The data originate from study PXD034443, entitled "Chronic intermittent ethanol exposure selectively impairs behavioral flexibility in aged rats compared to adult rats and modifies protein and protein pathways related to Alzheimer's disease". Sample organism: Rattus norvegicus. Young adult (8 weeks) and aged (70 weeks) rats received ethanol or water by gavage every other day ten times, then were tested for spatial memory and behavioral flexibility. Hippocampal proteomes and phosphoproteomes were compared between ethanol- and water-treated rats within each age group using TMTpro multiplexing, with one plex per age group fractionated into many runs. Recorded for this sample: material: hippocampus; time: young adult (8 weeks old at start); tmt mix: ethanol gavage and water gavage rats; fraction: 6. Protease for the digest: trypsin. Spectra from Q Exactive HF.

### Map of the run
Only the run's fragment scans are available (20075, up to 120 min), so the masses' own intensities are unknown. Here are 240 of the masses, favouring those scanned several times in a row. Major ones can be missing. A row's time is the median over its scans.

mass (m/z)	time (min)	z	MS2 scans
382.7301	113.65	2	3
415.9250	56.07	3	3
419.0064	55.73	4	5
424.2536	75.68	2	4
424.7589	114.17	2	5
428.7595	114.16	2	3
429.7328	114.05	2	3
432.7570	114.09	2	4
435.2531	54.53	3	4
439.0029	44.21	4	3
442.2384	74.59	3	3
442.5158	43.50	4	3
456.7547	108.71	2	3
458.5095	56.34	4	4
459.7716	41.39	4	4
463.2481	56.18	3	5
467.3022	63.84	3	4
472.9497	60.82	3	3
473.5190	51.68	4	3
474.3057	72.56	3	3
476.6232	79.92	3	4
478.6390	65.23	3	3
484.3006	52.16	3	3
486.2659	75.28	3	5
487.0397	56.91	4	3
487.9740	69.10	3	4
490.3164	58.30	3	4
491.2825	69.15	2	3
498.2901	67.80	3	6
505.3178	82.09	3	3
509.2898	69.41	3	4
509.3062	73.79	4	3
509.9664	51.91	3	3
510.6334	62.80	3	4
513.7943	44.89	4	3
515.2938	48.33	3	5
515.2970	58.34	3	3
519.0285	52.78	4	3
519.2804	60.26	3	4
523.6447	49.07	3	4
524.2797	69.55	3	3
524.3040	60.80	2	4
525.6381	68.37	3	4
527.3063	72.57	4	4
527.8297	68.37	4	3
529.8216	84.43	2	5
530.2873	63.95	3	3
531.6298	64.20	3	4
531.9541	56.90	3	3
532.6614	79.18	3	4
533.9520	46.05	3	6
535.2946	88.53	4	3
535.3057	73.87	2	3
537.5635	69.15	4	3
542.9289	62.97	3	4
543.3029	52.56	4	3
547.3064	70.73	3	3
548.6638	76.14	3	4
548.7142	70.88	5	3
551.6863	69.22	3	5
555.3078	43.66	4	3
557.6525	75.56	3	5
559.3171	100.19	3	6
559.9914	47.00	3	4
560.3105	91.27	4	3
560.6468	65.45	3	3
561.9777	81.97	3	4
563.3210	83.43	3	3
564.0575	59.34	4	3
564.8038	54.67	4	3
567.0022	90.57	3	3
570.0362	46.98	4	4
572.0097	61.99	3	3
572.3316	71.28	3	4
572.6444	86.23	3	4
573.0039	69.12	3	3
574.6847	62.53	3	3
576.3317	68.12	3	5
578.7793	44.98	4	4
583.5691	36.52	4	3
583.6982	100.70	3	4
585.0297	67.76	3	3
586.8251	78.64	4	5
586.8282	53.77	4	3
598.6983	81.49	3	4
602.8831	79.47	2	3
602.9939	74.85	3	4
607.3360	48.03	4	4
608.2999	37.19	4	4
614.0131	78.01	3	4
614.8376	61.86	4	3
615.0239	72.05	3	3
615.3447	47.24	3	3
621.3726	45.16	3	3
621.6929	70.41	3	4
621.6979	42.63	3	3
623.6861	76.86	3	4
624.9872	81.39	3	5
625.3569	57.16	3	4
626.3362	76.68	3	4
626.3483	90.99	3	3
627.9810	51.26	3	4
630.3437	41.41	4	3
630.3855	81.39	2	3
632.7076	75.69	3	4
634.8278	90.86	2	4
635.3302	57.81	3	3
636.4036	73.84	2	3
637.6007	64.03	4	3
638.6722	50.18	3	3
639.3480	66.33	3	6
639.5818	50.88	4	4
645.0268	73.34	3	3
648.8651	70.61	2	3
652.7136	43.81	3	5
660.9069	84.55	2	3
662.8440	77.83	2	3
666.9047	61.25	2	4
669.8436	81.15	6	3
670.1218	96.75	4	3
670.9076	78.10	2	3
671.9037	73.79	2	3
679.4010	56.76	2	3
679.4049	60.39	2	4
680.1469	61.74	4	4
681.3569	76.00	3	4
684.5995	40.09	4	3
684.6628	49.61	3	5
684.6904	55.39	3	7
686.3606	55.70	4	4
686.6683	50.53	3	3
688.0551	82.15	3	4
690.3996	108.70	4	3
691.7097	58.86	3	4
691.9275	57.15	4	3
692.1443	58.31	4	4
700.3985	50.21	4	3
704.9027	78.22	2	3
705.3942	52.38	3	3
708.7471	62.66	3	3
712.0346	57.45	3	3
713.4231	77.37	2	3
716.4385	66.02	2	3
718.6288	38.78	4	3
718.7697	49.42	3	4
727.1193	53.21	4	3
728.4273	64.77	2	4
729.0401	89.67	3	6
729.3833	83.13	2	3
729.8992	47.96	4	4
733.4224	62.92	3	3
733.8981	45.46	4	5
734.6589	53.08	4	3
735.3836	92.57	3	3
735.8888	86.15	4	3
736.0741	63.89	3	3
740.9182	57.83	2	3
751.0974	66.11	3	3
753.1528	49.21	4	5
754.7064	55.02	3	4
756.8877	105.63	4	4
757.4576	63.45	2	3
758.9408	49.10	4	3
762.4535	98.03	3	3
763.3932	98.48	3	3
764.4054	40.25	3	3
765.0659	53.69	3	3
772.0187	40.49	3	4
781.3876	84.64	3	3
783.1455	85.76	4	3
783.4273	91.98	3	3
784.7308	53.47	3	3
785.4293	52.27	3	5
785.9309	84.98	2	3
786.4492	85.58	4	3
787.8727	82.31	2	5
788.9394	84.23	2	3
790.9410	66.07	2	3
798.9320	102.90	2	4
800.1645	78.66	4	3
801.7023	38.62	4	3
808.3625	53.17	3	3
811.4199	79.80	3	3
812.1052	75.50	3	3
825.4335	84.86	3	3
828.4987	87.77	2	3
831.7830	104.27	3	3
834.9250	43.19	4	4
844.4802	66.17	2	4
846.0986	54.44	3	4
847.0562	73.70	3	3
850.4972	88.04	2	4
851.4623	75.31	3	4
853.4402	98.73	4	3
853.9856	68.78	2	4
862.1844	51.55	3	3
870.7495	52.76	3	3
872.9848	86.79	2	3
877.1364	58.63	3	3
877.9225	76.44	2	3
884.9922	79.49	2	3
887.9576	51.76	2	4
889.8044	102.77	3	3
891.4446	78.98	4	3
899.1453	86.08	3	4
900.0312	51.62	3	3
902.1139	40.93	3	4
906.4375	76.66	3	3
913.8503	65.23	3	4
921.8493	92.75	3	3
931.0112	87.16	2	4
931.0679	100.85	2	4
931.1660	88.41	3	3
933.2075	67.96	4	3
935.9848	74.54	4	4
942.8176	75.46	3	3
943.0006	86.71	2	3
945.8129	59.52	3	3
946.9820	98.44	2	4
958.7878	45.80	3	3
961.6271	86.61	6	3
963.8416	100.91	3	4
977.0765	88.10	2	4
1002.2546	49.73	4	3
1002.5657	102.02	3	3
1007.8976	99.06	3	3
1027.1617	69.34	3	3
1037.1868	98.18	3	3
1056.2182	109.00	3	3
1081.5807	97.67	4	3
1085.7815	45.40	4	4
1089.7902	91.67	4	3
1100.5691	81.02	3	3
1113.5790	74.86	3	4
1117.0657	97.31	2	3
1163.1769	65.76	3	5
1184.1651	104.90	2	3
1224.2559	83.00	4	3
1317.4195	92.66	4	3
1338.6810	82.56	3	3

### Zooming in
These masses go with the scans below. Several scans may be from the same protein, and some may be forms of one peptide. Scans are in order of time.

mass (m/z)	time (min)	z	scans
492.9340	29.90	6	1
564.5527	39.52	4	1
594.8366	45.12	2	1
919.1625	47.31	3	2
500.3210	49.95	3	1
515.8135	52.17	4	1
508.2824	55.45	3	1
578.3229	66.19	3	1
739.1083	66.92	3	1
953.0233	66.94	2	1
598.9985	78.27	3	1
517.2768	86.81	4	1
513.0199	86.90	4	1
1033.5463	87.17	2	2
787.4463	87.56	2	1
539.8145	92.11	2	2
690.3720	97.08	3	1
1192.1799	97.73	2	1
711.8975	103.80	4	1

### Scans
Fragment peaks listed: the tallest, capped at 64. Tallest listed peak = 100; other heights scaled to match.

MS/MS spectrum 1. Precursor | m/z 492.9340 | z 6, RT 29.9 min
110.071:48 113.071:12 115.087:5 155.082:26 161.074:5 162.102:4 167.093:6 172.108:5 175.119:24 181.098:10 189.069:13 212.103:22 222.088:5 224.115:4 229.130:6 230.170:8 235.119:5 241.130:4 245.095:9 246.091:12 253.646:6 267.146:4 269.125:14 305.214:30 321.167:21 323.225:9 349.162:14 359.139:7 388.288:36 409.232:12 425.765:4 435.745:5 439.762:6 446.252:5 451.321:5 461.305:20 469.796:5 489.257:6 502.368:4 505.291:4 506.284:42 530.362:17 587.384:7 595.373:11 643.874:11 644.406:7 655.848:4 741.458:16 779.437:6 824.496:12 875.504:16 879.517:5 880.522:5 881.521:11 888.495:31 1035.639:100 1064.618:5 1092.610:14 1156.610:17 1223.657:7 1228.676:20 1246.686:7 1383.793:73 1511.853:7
Peak assignments:
* 175.119 = y1
* 409.232 = y3
* 506.284 = y4
* 253.646 = y4^2+
* 469.796 = y5^2+
* 1035.639 = y6
* 643.874 = y9^2+
* 1383.793 = y10
* 1511.853 = y12
* 245.095 = b2
* 359.139 = b4
* 888.495 = b6
* 1156.610 = b10
* 655.848 = b12^2+
* 489.257 = y4-17
* 435.745 = b6-18^2+
* 155.082 = GP internal
* 161.074 = GM-28 internal
* 189.069 = GM internal
* 212.103 = GGP internal
* 235.119 = HP internal
* 246.091 = GMG internal
* 269.125 = PGGG internal
* 349.162 = PGGH internal
* 502.368 = PK[TMTpro]-28 internal
* 530.362 = PK[TMTpro] internal
* 587.384 = GPK[TMTpro] internal
* 644.406 = GGPK[TMTpro] internal
* 741.458 = PK[TMTpro]PGG internal
* 110.071 = imm(H)
* 305.214 = cleaved tag
Matches:
  MP[Oxidation]GGPK[TMTpro]PGGGPGMGAPGGHPK[TMTpro]PPHR (prob. 65%)
  M[Oxidation]PGGPK[TMTpro]PGGGPGMGAPGGHPK[TMTpro]PPHR (prob. 30%)
Too few site-determining ions to place the modification firmly.
From: Splicing factor proline and glutamine rich (Sfpq, A0ABZ3NND6)

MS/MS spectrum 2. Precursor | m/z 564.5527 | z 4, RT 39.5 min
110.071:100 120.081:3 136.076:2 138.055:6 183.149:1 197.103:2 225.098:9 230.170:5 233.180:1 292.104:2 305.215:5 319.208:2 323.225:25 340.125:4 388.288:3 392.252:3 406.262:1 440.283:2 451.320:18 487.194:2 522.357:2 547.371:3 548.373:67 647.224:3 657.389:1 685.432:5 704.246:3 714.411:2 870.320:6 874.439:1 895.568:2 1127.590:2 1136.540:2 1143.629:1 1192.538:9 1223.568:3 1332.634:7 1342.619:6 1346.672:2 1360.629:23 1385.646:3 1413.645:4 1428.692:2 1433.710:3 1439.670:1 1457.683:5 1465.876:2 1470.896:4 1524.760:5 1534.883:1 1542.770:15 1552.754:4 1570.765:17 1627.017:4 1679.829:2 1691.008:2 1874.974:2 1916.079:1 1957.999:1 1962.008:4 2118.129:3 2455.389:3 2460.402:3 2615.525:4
Peak assignments:
* 451.320 = y1
* 548.373 = y2
* 685.432 = y3
* 895.568 = y5
* 1192.538 = b8
* 1360.629 = b10
* 1457.683 = b11
* 1570.765 = b12
* 1342.619 = b10-18
* 1439.670 = b11-18
* 1552.754 = b12-18
* 1332.634 = a10
* 1542.770 = a12
* 110.071 = imm(H)
* 120.081 = imm(F)
* 305.215 = cleaved tag
Matches:
  [TMTpro]-HSDFC[Carbamidomethyl]GPSPAPLHPK[TMTpro] (prob. 90%)
From: MAP/microtubule affinity-regulating kinase 4 (Mark4, D4A6T9)

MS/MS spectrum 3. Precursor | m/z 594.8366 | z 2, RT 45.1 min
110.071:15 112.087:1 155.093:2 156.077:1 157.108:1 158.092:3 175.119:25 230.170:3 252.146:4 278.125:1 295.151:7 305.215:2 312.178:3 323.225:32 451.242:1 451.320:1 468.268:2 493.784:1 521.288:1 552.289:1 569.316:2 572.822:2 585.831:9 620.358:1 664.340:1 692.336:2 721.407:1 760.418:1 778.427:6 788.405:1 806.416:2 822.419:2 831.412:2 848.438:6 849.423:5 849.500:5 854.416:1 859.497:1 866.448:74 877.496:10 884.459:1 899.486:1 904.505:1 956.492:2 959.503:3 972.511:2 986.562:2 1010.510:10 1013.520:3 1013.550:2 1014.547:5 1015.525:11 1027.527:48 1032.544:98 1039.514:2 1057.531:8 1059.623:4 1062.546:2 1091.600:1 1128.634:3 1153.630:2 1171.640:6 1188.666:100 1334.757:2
Peak assignments:
* 175.119 = y1
* 312.178 = y2
* 569.316 = y5
* 620.358 = b3
* 778.427 = b5
* 877.496 = b6
* 1014.547 = b7
* 157.108 = y1-18
* 158.092 = y1-17
* 295.151 = y2-17
* 552.289 = y5-17
* 760.418 = b5-18
* 849.500 = a6
* 986.562 = a7
* 585.831 = prec-18^2+
* 1188.666 = prec
* 110.071 = imm(H)
* 112.087 = imm(R-17)
* 305.215 = cleaved tag
Matches:
  [TMTpro]-LDSSAVHR (prob. 95%)
From: Vacuolar protein sorting 13 homolog B (Vps13b, A0A8I5Y7Q0)

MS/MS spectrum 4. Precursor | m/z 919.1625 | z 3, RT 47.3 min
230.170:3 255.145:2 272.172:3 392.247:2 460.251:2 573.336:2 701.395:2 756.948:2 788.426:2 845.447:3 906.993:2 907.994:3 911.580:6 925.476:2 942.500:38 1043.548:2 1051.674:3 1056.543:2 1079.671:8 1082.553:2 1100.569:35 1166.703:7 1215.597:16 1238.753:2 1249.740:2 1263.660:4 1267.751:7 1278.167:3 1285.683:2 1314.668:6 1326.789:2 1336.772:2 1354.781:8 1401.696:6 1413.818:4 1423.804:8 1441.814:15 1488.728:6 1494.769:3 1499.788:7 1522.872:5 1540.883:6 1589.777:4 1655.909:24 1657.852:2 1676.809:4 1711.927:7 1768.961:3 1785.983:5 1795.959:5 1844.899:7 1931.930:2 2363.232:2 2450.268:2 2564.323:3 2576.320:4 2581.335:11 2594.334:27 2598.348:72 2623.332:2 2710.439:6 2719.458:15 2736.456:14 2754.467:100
Peak assignments:
* 272.172 = y2
* 460.251 = y4
* 573.336 = y5
* 701.395 = y6
* 788.426 = y7
* 845.447 = y8
* 942.500 = y9
* 1043.548 = y10
* 1100.569 = y11
* 1215.597 = y12
* 1314.668 = y13
* 1401.696 = y14
* 1488.728 = y15
* 1589.777 = y16
* 1676.809 = y17
* 1844.899 = y19
* 1931.930 = y20
* 392.247 = b1
* 911.580 = b3
* 1079.671 = b5
* 1166.703 = b6
* 1267.751 = b7
* 1354.781 = b8
* 1441.814 = b9
* 1540.883 = b10
* 1655.909 = b11
* 255.145 = y2-17
* 925.476 = y9-17
* 1082.553 = y11-18
* 1249.740 = b7-18
* 1336.772 = b8-18
* 1423.804 = b9-18
* 1522.872 = b10-18
* 1795.959 = b13-18
* 2564.323 = b21-17
* 1051.674 = a5
* 1326.789 = a8
* 1413.818 = a9
Matches:
  [TMTpro]-SK[TMTpro]SPASTSSVN[Deamidated]GTPGSQLSTPR (prob. 99%)
From: Serine/threonine-protein kinase DCLK1 (Dclk1, A0A8I5ZWQ8)

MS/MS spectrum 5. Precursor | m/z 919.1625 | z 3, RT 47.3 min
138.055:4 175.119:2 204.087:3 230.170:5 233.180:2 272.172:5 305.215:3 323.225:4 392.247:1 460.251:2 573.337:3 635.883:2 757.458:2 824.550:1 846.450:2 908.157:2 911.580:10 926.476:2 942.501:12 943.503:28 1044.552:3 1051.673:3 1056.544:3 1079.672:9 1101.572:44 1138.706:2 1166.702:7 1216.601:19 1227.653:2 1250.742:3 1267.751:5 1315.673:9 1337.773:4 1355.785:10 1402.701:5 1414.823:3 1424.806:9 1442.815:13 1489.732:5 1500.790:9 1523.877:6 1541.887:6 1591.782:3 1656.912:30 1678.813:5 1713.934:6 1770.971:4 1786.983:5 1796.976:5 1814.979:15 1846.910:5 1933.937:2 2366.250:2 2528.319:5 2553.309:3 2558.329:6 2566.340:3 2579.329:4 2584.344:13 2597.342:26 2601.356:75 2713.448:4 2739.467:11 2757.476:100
Peak assignments:
* 175.119 = y1
* 272.172 = y2
* 460.251 = y4
* 573.337 = y5
* 942.501 = y9
* 392.247 = b1
* 824.550 = b2
* 911.580 = b3
* 1079.672 = b5
* 1166.702 = b6
* 1267.751 = b7
* 2366.250 = b19-17
* 1051.673 = a5
* 1138.706 = a6
* 305.215 = cleaved tag
Matches:
  [TMTpro]-SK[TMTpro]SPASTSSVN[Deamidated]GTPGSQLSTPR (prob. 45%)
From: Serine/threonine-protein kinase DCLK1 (Dclk1, A0A8I5ZWQ8), if the peptide is right

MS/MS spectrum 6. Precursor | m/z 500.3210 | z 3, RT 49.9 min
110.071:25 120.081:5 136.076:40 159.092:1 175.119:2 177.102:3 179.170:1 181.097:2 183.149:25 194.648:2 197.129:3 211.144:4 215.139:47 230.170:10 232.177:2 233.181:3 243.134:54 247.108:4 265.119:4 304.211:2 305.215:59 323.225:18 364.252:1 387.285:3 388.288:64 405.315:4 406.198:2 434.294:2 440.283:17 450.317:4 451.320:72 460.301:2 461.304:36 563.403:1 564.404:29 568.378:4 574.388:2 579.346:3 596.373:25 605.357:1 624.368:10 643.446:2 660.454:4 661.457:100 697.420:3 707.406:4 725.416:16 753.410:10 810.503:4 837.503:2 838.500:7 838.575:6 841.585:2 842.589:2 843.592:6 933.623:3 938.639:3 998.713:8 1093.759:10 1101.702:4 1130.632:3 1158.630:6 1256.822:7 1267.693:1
Peak assignments:
* 451.320 = y1
* 564.404 = y2
* 661.457 = y3
* 1093.759 = y4
* 1256.822 = y5
* 243.134 = b2
* 406.198 = b3
* 838.500 = b4
* 434.294 = y1-17
* 643.446 = y3-18
* 215.139 = a2
* 810.503 = a4
* 183.149 = PI-28 internal
* 211.144 = PI internal
* 568.378 = YK[TMTpro]-28 internal
* 596.373 = YK[TMTpro] internal
* 707.406 = EYK[TMTpro]-18 internal
* 725.416 = EYK[TMTpro] internal
* 136.076 = imm(Y)
* 305.215 = cleaved tag
Matches:
  LEYK[TMTpro]PIK[TMTpro] (prob. 98%)
From: Pyruvate carboxylase, mitochondrial (Pc, P52873)

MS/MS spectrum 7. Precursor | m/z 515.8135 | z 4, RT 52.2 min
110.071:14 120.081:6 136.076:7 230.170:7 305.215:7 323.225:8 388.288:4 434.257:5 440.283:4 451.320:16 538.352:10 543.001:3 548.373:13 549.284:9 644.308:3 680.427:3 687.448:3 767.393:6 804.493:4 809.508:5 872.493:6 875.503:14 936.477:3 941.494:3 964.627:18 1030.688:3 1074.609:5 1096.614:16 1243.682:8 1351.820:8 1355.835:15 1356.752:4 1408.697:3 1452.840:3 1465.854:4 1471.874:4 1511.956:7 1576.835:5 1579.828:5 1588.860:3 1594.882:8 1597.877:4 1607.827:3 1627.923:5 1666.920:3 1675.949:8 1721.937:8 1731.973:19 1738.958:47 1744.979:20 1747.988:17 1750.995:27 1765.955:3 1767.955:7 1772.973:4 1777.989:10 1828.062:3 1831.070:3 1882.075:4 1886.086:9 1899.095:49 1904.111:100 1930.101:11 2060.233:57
Peak assignments:
* 451.320 = y1
* 548.373 = y2
* 964.627 = y5
* 1511.956 = y7
* 543.001 = y8^3+
* 434.257 = b1
* 549.284 = b2
* 1096.614 = b4
* 1243.682 = b5
* 687.448 = y3-17
* 2060.233 = prec
* 120.081 = imm(F)
* 305.215 = cleaved tag
Matches:
  [TMTpro]-EN[Deamidated]K[TMTpro]DFIRPK[TMTpro] (prob. 99%)
From: Serine/threonine-protein kinase DCLK1 (Dclk1, A0A8I5ZWQ8)

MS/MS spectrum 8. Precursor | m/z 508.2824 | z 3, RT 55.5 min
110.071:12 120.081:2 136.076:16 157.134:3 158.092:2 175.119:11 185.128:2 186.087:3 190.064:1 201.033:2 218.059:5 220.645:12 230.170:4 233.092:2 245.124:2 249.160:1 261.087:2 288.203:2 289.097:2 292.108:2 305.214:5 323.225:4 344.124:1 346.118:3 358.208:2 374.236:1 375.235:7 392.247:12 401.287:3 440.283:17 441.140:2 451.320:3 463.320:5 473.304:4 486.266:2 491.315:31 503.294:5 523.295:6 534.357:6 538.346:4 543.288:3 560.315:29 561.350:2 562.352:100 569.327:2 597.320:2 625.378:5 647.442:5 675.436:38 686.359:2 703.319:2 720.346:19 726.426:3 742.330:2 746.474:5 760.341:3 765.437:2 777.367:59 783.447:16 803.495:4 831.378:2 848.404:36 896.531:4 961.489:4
Peak assignments:
* 175.119 = y1
* 375.235 = y3
* 503.294 = y4
* 560.315 = y5
* 720.346 = y6
* 777.367 = y7
* 848.404 = y8
* 961.489 = y9
* 392.247 = b1
* 491.315 = b2
* 562.352 = b3
* 675.436 = b4
* 746.474 = b5
* 803.495 = b6
* 158.092 = y1-17
* 245.124 = y2-17
* 358.208 = y3-17
* 486.266 = y4-17
* 543.288 = y5-17
* 703.319 = y6-17
* 760.341 = y7-17
* 831.378 = y8-17
* 473.304 = b2-18
* 463.320 = a2
* 534.357 = a3
* 647.442 = a4
* 157.134 = AL-28 internal
* 185.128 = AL internal
* 186.087 = GQ internal
* 190.064 = GC[Carbamidomethyl]-28 internal
* 218.059 = GC[Carbamidomethyl] internal
* 289.097 = AGC[Carbamidomethyl] internal
* 346.118 = C[Carbamidomethyl]GQ internal
* 305.214 = cleaved tag
Matches:
  [TMTpro]-SVALAGC[Carbamidomethyl]GQLSR (prob. 99%)
From: F-box/LRR-repeat protein 15 (Fbxl15, D4ABB4)

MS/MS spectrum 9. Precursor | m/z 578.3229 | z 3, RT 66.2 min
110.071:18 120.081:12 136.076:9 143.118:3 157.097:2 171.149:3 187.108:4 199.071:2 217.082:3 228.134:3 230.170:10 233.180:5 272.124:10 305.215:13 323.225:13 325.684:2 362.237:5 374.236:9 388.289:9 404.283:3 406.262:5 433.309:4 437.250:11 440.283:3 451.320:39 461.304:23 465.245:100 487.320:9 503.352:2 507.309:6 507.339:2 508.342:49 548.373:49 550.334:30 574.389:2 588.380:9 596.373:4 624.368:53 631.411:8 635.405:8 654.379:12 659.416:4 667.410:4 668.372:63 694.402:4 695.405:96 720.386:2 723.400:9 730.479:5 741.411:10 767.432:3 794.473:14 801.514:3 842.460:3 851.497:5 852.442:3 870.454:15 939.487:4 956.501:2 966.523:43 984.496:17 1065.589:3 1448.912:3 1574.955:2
Peak assignments:
* 451.320 = y1
* 508.342 = y2
* 668.372 = y3
* 939.487 = y6
* 362.237 = b1
* 461.304 = b2
* 624.368 = b3
* 695.405 = b4
* 794.473 = b5
* 851.497 = b6
* 966.523 = b7
* 1065.589 = b8
* 433.309 = a2
* 596.373 = a3
* 667.410 = a4
* 157.097 = VG internal
* 228.134 = AVG internal
* 272.124 = VGD internal
* 136.076 = imm(Y)
* 305.215 = cleaved tag
Matches:
  [TMTpro]-GVYAVGDVC[Carbamidomethyl]GK[TMTpro] (prob. 99%)
From: Glutathione reductase (Gsr, P70619)

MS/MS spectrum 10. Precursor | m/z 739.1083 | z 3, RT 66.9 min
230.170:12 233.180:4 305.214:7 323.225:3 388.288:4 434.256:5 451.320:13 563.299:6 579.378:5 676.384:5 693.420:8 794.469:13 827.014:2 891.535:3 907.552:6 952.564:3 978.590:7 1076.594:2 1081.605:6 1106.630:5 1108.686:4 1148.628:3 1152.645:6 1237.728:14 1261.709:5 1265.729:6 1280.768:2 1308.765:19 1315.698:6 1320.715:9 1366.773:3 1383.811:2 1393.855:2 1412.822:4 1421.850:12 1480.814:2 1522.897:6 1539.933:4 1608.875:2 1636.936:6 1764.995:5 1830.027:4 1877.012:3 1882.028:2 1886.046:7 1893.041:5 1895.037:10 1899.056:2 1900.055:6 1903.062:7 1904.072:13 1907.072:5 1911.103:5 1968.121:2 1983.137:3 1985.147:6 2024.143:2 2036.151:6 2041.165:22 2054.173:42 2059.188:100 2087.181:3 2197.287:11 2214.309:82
Peak assignments:
* 451.320 = y1
* 579.378 = y2
* 693.420 = y3
* 794.469 = y4
* 907.552 = y5
* 978.590 = y6
* 1539.933 = y8
* 827.014 = y9^2+
* 891.535 = y10^2+
* 434.256 = b1
* 563.299 = b2
* 676.384 = b3
* 1108.686 = b4
* 1237.728 = b5
* 1308.765 = b6
* 1421.850 = b7
* 1522.897 = b8
* 1636.936 = b9
* 1764.995 = b10
* 1280.768 = a6
* 1393.855 = a7
* 305.214 = cleaved tag
Matches:
  [TMTpro]-EEIK[TMTpro]EALTNQK[TMTpro] (prob. 99%)
From: MAP/microtubule affinity-regulating kinase 4 (Mark4, D4A6T9)

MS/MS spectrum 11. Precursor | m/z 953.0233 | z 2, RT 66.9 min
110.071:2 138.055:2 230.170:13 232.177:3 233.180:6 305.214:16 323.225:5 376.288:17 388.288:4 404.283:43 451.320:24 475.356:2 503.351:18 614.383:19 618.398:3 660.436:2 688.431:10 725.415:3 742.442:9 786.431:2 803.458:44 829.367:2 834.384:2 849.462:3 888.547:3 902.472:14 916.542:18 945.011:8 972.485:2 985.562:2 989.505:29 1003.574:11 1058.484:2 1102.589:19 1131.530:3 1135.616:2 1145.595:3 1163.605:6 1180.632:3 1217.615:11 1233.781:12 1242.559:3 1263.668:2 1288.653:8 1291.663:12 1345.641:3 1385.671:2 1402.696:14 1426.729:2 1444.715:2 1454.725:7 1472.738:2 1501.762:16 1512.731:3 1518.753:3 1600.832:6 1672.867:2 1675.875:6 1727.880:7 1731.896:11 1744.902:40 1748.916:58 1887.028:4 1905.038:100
Peak assignments:
* 451.320 = y1
* 614.383 = y2
* 742.442 = y3
* 902.472 = y4
* 989.505 = y5
* 1102.589 = y6
* 1217.615 = y7
* 1288.653 = y8
* 1402.696 = y9
* 1501.762 = y10
* 404.283 = b1
* 503.351 = b2
* 688.431 = b4
* 803.458 = b5
* 916.542 = b6
* 1003.574 = b7
* 1163.605 = b8
* 1291.663 = b9
* 1454.725 = b10
* 725.415 = y3-17
* 972.485 = y5-17
* 1385.671 = y9-17
* 786.431 = b5-17
* 985.562 = b7-18
* 1145.595 = b8-18
* 376.288 = a1
* 475.356 = a2
* 660.436 = a4
* 888.547 = a6
* 1135.616 = a8
* 1263.668 = a9
* 1426.729 = a10
* 1905.038 = prec
* 305.214 = cleaved tag
Matches:
  [TMTpro]-VVNADISC[Carbamidomethyl]QYK[TMTpro] (prob. 99%)
From: Peptidylglycine alpha-amidating monooxygenase (Pam, P14925)

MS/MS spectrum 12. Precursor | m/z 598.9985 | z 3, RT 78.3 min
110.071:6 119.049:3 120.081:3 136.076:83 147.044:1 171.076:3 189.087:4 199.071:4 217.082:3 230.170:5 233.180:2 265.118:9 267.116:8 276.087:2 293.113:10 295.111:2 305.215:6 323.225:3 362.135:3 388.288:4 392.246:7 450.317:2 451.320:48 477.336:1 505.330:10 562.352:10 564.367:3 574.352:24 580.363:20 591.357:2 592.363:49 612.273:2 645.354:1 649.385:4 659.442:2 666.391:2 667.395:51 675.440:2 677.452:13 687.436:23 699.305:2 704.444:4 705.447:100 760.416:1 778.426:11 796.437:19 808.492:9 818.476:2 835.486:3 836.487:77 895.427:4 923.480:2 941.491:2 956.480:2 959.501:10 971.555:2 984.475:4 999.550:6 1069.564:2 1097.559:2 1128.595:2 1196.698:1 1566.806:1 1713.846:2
Peak assignments:
* 451.320 = y1
* 580.363 = y2
* 667.395 = y3
* 796.437 = y4
* 959.501 = y5
* 392.246 = b1
* 505.330 = b2
* 592.363 = b3
* 705.447 = b4
* 836.487 = b5
* 999.550 = b6
* 1128.595 = b7
* 562.352 = y2-18
* 649.385 = y3-18
* 778.426 = y4-18
* 941.491 = y5-18
* 574.352 = b3-18
* 687.436 = b4-18
* 818.476 = b5-18
* 477.336 = a2
* 564.367 = a3
* 677.452 = a4
* 808.492 = a5
* 971.555 = a6
* 189.087 = ES-28 internal
* 199.071 = ES-18 internal
* 217.082 = ES internal
* 265.118 = YE-28 internal
* 267.116 = MY-28 internal
* 293.113 = YE internal
* 295.111 = MY internal
* 136.076 = imm(Y)
* 305.215 = cleaved tag
Matches:
  [TMTpro]-SLSLMYESEK[TMTpro] (prob. 99%)
From: Synaptosomal-associated protein 29 (Snap29, F7FPA1)

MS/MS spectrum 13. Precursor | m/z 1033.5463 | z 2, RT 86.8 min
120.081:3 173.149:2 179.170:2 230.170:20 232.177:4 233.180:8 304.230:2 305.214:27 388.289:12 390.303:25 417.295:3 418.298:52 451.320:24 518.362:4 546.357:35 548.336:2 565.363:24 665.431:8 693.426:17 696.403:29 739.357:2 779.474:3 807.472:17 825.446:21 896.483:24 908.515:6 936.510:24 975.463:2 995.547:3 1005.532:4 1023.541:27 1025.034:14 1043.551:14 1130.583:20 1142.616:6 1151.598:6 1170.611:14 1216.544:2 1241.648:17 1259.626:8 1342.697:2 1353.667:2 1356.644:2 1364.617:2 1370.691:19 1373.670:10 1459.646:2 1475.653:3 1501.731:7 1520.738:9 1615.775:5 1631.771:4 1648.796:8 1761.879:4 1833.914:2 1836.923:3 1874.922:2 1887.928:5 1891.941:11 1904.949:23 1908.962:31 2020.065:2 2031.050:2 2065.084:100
Peak assignments:
* 451.320 = y1
* 565.363 = y2
* 696.403 = y3
* 825.446 = y4
* 896.483 = y5
* 1043.551 = y6
* 1130.583 = y7
* 1259.626 = y8
* 1373.670 = y9
* 1520.738 = y10
* 1648.796 = y11
* 418.298 = b1
* 546.357 = b2
* 693.426 = b3
* 807.472 = b4
* 936.510 = b5
* 1023.541 = b6
* 1170.611 = b7
* 1241.648 = b8
* 1370.691 = b9
* 1501.731 = b10
* 1615.775 = b11
* 548.336 = y2-17
* 1356.644 = y9-17
* 1631.771 = y11-17
* 1005.532 = b6-18
* 1353.667 = b9-17
* 390.303 = a1
* 518.362 = a2
* 665.431 = a3
* 779.474 = a4
* 908.515 = a5
* 995.547 = a6
* 1142.616 = a7
* 1342.697 = a9
* 1025.034 = prec-17^2+
* 120.081 = imm(F)
* 305.214 = cleaved tag
Matches:
  [TMTpro]-IQFNESFAEMNK[TMTpro] (prob. 99%)
From: Cytochrome c oxidase subunit 4 isoform 1, mitochondrial (Cox4i1, P10888)

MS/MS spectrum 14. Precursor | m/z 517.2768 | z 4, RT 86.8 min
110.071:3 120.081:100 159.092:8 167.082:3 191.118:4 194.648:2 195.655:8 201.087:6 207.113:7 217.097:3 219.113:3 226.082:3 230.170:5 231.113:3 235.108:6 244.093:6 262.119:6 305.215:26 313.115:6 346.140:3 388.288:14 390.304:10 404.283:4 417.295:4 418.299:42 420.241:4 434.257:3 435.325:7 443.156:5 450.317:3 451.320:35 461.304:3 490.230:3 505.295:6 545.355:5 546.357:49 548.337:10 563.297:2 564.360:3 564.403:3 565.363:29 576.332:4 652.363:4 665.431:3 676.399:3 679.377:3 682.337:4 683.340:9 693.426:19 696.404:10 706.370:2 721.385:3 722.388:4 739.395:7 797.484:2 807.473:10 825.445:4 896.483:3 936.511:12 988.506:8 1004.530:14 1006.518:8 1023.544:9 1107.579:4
Same neutral mass as scan 13, at another charge and at about the same time. The peaks in common include that scan's b4, b5, b6, y1, y2, y3, y4 and y5.
Peak assignments:
* 451.320 = y1
* 565.363 = y2
* 696.404 = y3
* 825.445 = y4
* 896.483 = y5
* 418.299 = b1
* 546.357 = b2
* 693.426 = b3
* 807.473 = b4
* 936.511 = b5
* 1023.544 = b6
* 548.337 = y2-17
* 679.377 = y3-17
* 676.399 = b3-17
* 1006.518 = b6-17
* 390.304 = a1
* 665.431 = a3
* 191.118 = FA-28 internal
* 201.087 = AE internal
* 207.113 = SF-28 internal
* 217.097 = SF-18 internal
* 219.113 = FA internal
* 226.082 = NE-18 internal
* 235.108 = SF internal
* 244.093 = NE internal
* 262.119 = FN internal
* 120.081 = imm(F)
* 305.215 = cleaved tag
Matches:
  [TMTpro]-IQFNESFAEMNK[TMTpro] (prob. 99%)
From: Cytochrome c oxidase subunit 4 isoform 1, mitochondrial (Cox4i1, P10888)

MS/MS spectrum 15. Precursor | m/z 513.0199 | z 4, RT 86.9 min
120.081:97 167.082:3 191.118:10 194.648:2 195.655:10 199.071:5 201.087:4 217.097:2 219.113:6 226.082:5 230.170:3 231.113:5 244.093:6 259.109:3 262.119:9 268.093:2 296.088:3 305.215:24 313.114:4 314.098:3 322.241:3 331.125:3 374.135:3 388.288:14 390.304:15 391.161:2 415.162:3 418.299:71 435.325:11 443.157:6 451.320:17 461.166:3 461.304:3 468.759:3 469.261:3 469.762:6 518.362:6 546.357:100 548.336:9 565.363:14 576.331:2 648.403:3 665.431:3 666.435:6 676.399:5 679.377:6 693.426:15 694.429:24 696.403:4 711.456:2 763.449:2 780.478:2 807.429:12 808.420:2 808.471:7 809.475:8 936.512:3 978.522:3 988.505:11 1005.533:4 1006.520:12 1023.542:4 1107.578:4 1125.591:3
Peak assignments: nothing assigned
Matches: not identified

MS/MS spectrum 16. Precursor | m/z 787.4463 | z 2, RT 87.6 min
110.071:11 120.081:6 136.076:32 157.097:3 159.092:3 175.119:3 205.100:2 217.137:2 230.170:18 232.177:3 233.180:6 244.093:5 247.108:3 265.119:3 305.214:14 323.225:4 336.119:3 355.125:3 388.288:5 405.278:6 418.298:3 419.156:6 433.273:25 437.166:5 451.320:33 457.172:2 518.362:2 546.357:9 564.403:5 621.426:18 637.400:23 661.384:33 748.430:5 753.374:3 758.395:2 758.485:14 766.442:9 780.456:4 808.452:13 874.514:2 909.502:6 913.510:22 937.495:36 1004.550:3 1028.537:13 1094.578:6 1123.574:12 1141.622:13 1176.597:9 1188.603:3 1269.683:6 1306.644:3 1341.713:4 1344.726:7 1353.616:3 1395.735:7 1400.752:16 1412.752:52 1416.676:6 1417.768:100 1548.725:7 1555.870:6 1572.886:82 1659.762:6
Peak assignments:
* 451.320 = y1
* 637.400 = y2
* 766.442 = y3
* 913.510 = y4
* 1028.537 = y5
* 1141.622 = y6
* 433.273 = b1
* 546.357 = b2
* 661.384 = b3
* 808.452 = b4
* 937.495 = b5
* 1123.574 = b6
* 748.430 = y3-18
* 405.278 = a1
* 518.362 = a2
* 780.456 = a4
* 909.502 = a5
* 120.081 = imm(F)
* 159.092 = imm(W)
* 305.214 = cleaved tag
Matches:
  [TMTpro]-QLDFEWK[TMTpro] (prob. 99%)
From: 5'-AMP-activated protein kinase catalytic subunit alpha-2 (Prkaa2, Q09137)

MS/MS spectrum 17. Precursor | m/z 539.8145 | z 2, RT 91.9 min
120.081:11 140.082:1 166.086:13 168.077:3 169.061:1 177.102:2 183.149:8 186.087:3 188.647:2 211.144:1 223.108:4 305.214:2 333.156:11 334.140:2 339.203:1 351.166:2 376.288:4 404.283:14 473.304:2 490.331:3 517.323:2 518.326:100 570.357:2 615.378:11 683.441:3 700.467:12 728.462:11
Peak assignments:
* 166.086 = y1
* 223.108 = y2
* 351.166 = y3
* 404.283 = b1
* 518.326 = b2
* 615.378 = b3
* 728.462 = b4
* 333.156 = y3-18
* 334.140 = y3-17
* 376.288 = a1
* 490.331 = a2
* 700.467 = a4
* 183.149 = PI-28 internal
* 186.087 = QG internal
* 211.144 = PI internal
* 339.203 = PIQ internal
* 120.081 = imm(F)
* 305.214 = cleaved tag
Matches:
  [TMTpro]-VNPIQGF (prob. 99%)
From: Cytochrome c oxidase subunit 4 isoform 1, mitochondrial (Cox4i1, P10888)

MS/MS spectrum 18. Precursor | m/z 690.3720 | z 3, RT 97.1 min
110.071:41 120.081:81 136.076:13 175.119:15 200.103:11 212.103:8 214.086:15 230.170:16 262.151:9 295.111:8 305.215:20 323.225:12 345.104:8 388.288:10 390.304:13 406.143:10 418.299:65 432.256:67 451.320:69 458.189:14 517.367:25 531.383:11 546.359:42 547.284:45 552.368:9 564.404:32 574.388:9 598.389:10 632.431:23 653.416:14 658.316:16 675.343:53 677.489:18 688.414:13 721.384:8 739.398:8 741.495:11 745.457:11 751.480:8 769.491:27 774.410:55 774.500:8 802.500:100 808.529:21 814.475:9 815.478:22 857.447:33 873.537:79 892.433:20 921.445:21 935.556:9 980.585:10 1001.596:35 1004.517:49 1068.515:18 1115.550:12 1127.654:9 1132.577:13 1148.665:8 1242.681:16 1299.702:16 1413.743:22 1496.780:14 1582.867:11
Peak assignments:
* 175.119 = y1
* 262.151 = y2
* 432.256 = y4
* 547.284 = y5
* 675.343 = y6
* 774.410 = y7
* 921.445 = y8
* 1068.515 = y9
* 418.299 = b1
* 517.367 = b2
* 574.388 = b3
* 802.500 = b5
* 873.537 = b6
* 1001.596 = b7
* 1148.665 = b8
* 658.316 = y6-17
* 857.447 = y8-64
* 1004.517 = y9-64
* 1132.577 = y10-64
* 390.304 = a1
* 774.500 = a5
* 200.103 = AQ internal
* 295.111 = FM[Oxidation] internal
* 120.081 = imm(F)
* 305.215 = cleaved tag
Matches:
  [TMTpro]-IVGDLAQFM[Oxidation]VQN[Deamidated]GLSR (prob. 99%)
From: Pyruvate carboxylase, mitochondrial (Pc, P52873)

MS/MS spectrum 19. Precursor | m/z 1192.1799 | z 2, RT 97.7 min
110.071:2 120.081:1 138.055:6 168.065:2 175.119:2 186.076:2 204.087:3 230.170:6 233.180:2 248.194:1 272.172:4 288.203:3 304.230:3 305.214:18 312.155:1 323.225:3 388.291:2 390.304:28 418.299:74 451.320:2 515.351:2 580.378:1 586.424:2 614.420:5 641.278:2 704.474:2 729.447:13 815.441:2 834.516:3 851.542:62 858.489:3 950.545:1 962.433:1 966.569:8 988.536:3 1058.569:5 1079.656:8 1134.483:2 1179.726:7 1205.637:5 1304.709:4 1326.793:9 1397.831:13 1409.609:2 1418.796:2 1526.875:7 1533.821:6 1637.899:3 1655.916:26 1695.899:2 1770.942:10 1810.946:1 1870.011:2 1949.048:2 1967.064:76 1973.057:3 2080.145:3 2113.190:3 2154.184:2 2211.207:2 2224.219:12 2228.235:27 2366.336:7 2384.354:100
Peak assignments:
* 175.119 = y1
* 272.172 = y2
* 704.474 = y3
* 851.542 = y4
* 966.569 = y5
* 1079.656 = y6
* 418.299 = b1
* 515.351 = b2
* 614.420 = b3
* 729.447 = b4
* 858.489 = b5
* 1058.569 = b7
* 1205.637 = b8
* 1304.709 = b9
* 834.516 = y4-17
* 1637.899 = y11-17
* 1949.048 = y14-17
* 390.304 = a1
* 586.424 = a3
* 312.155 = PVD internal
* 641.278 = PVDEEA internal
* 120.081 = imm(F)
* 305.214 = cleaved tag
Matches:
  [TMTpro]-LPVDEEAFVIDFK[TMTpro]PR (prob. 99%)
From: Peptidylglycine alpha-amidating monooxygenase (Pam, P14925)

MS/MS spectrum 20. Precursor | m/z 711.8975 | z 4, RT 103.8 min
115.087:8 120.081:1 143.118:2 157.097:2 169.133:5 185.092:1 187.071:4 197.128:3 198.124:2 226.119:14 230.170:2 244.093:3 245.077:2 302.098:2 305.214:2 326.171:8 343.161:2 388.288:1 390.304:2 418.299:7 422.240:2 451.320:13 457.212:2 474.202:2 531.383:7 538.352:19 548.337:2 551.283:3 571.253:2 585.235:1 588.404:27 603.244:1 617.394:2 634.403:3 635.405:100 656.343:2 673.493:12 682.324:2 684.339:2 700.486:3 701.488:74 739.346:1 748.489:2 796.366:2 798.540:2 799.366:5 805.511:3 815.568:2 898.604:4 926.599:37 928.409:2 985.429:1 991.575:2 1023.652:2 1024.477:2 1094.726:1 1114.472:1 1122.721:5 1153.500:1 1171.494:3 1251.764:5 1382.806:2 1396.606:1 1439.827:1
Peak assignments:
* 451.320 = y1
* 538.352 = y2
* 635.405 = y3
* 748.489 = y4
* 805.511 = y5
* 991.575 = y7
* 418.299 = b1
* 531.383 = b2
* 588.404 = b3
* 701.488 = b4
* 798.540 = b5
* 926.599 = b6
* 1023.652 = b7
* 1122.721 = b8
* 1251.764 = b9
* 1382.806 = b10
* 1439.827 = b11
* 617.394 = y3-18
* 390.304 = a1
* 673.493 = a4
* 898.604 = a6
* 1094.726 = a8
* 157.097 = PS-28 internal
* 169.133 = PV-28 internal
* 185.092 = PS internal
* 187.071 = EG internal
* 197.128 = PV internal
* 198.124 = PQ-28 internal
* 226.119 = PQ internal
* 244.093 = GEG internal
* 245.077 = DE internal
* 302.098 = DEG internal
* 326.171 = PVE internal
* 343.161 = GGLD internal
* 422.240 = PQPV internal
* 457.212 = PVEM internal
* 551.283 = PQPVE internal
* 571.253 = PVEMGG internal
* 682.324 = PQPVEM internal
* 305.214 = cleaved tag
Matches:
  [TMTpro]-LLGLPQPVEMGGLDEGEGLPSK[TMTpro] (prob. 99%)
From: protein-tyrosine-phosphatase (Ptpn5, A0A0G2QC31)

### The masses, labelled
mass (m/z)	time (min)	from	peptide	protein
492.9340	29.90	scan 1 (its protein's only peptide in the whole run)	MP[Oxidation]GGPK[TMTpro]PGGGPGMGAPGGHPK[TMTpro]PPHR (site uncertain)	Sfpq (rests on one peptide)
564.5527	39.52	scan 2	[TMTpro]-HSDFC[Carbamidomethyl]GPSPAPLHPK[TMTpro]	Mark4
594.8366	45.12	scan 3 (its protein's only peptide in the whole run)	[TMTpro]-LDSSAVHR	Vps13b (rests on one peptide)
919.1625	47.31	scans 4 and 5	[TMTpro]-SK[TMTpro]SPASTSSVN[Deamidated]GTPGSQLSTPR	Dclk1
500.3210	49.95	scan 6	LEYK[TMTpro]PIK[TMTpro]	Pc
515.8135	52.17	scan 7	[TMTpro]-EN[Deamidated]K[TMTpro]DFIRPK[TMTpro]	Dclk1
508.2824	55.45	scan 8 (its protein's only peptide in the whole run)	[TMTpro]-SVALAGC[Carbamidomethyl]GQLSR	Fbxl15 (rests on one peptide)
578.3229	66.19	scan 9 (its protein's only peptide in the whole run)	[TMTpro]-GVYAVGDVC[Carbamidomethyl]GK[TMTpro]	Gsr (rests on one peptide)
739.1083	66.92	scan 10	[TMTpro]-EEIK[TMTpro]EALTNQK[TMTpro]	Mark4
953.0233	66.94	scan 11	[TMTpro]-VVNADISC[Carbamidomethyl]QYK[TMTpro]	Pam
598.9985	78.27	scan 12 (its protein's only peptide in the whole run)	[TMTpro]-SLSLMYESEK[TMTpro]	Snap29 (rests on one peptide)
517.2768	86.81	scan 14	[TMTpro]-IQFNESFAEMNK[TMTpro]	Cox4i1
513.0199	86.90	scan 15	unassigned	-
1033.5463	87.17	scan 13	[TMTpro]-IQFNESFAEMNK[TMTpro]	Cox4i1
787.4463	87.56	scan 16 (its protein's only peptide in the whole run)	[TMTpro]-QLDFEWK[TMTpro]	Prkaa2 (rests on one peptide)
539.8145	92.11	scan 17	[TMTpro]-VNPIQGF	Cox4i1
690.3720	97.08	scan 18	[TMTpro]-IVGDLAQFM[Oxidation]VQN[Deamidated]GLSR	Pc
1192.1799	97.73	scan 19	[TMTpro]-LPVDEEAFVIDFK[TMTpro]PR	Pam
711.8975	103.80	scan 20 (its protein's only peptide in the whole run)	[TMTpro]-LLGLPQPVEMGGLDEGEGLPSK[TMTpro]	Ptpn5 (rests on one peptide)

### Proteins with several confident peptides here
- Scans 2 and 10: 2 peptides of MAP/microtubule affinity-regulating kinase 4 (Mark4, D4A6T9). These scans cover residues 346-356 and 422-436 of its 752 residues.
- Scans 4 and 7: 2 peptides of Serine/threonine-protein kinase DCLK1 (Dclk1, A0A8I5ZWQ8). These scans cover residues 178-186 and 305-326 of its 756 residues. Scan 5 may belong here too.
- Scans 6 and 18: 2 peptides of Pyruvate carboxylase, mitochondrial (Pc, P52873). These scans cover residues 32-38 and 913-928 of its 1178 residues.
- Scans 11 and 19: 2 peptides of Peptidylglycine alpha-amidating monooxygenase (Pam, P14925). These scans cover residues 86-100 and 220-230 of its 976 residues.
- Scans 13, 14 and 17: 2 peptides of Cytochrome c oxidase subunit 4 isoform 1, mitochondrial (Cox4i1, P10888). These scans cover residues 84-95 and 150-156 of its 169 residues.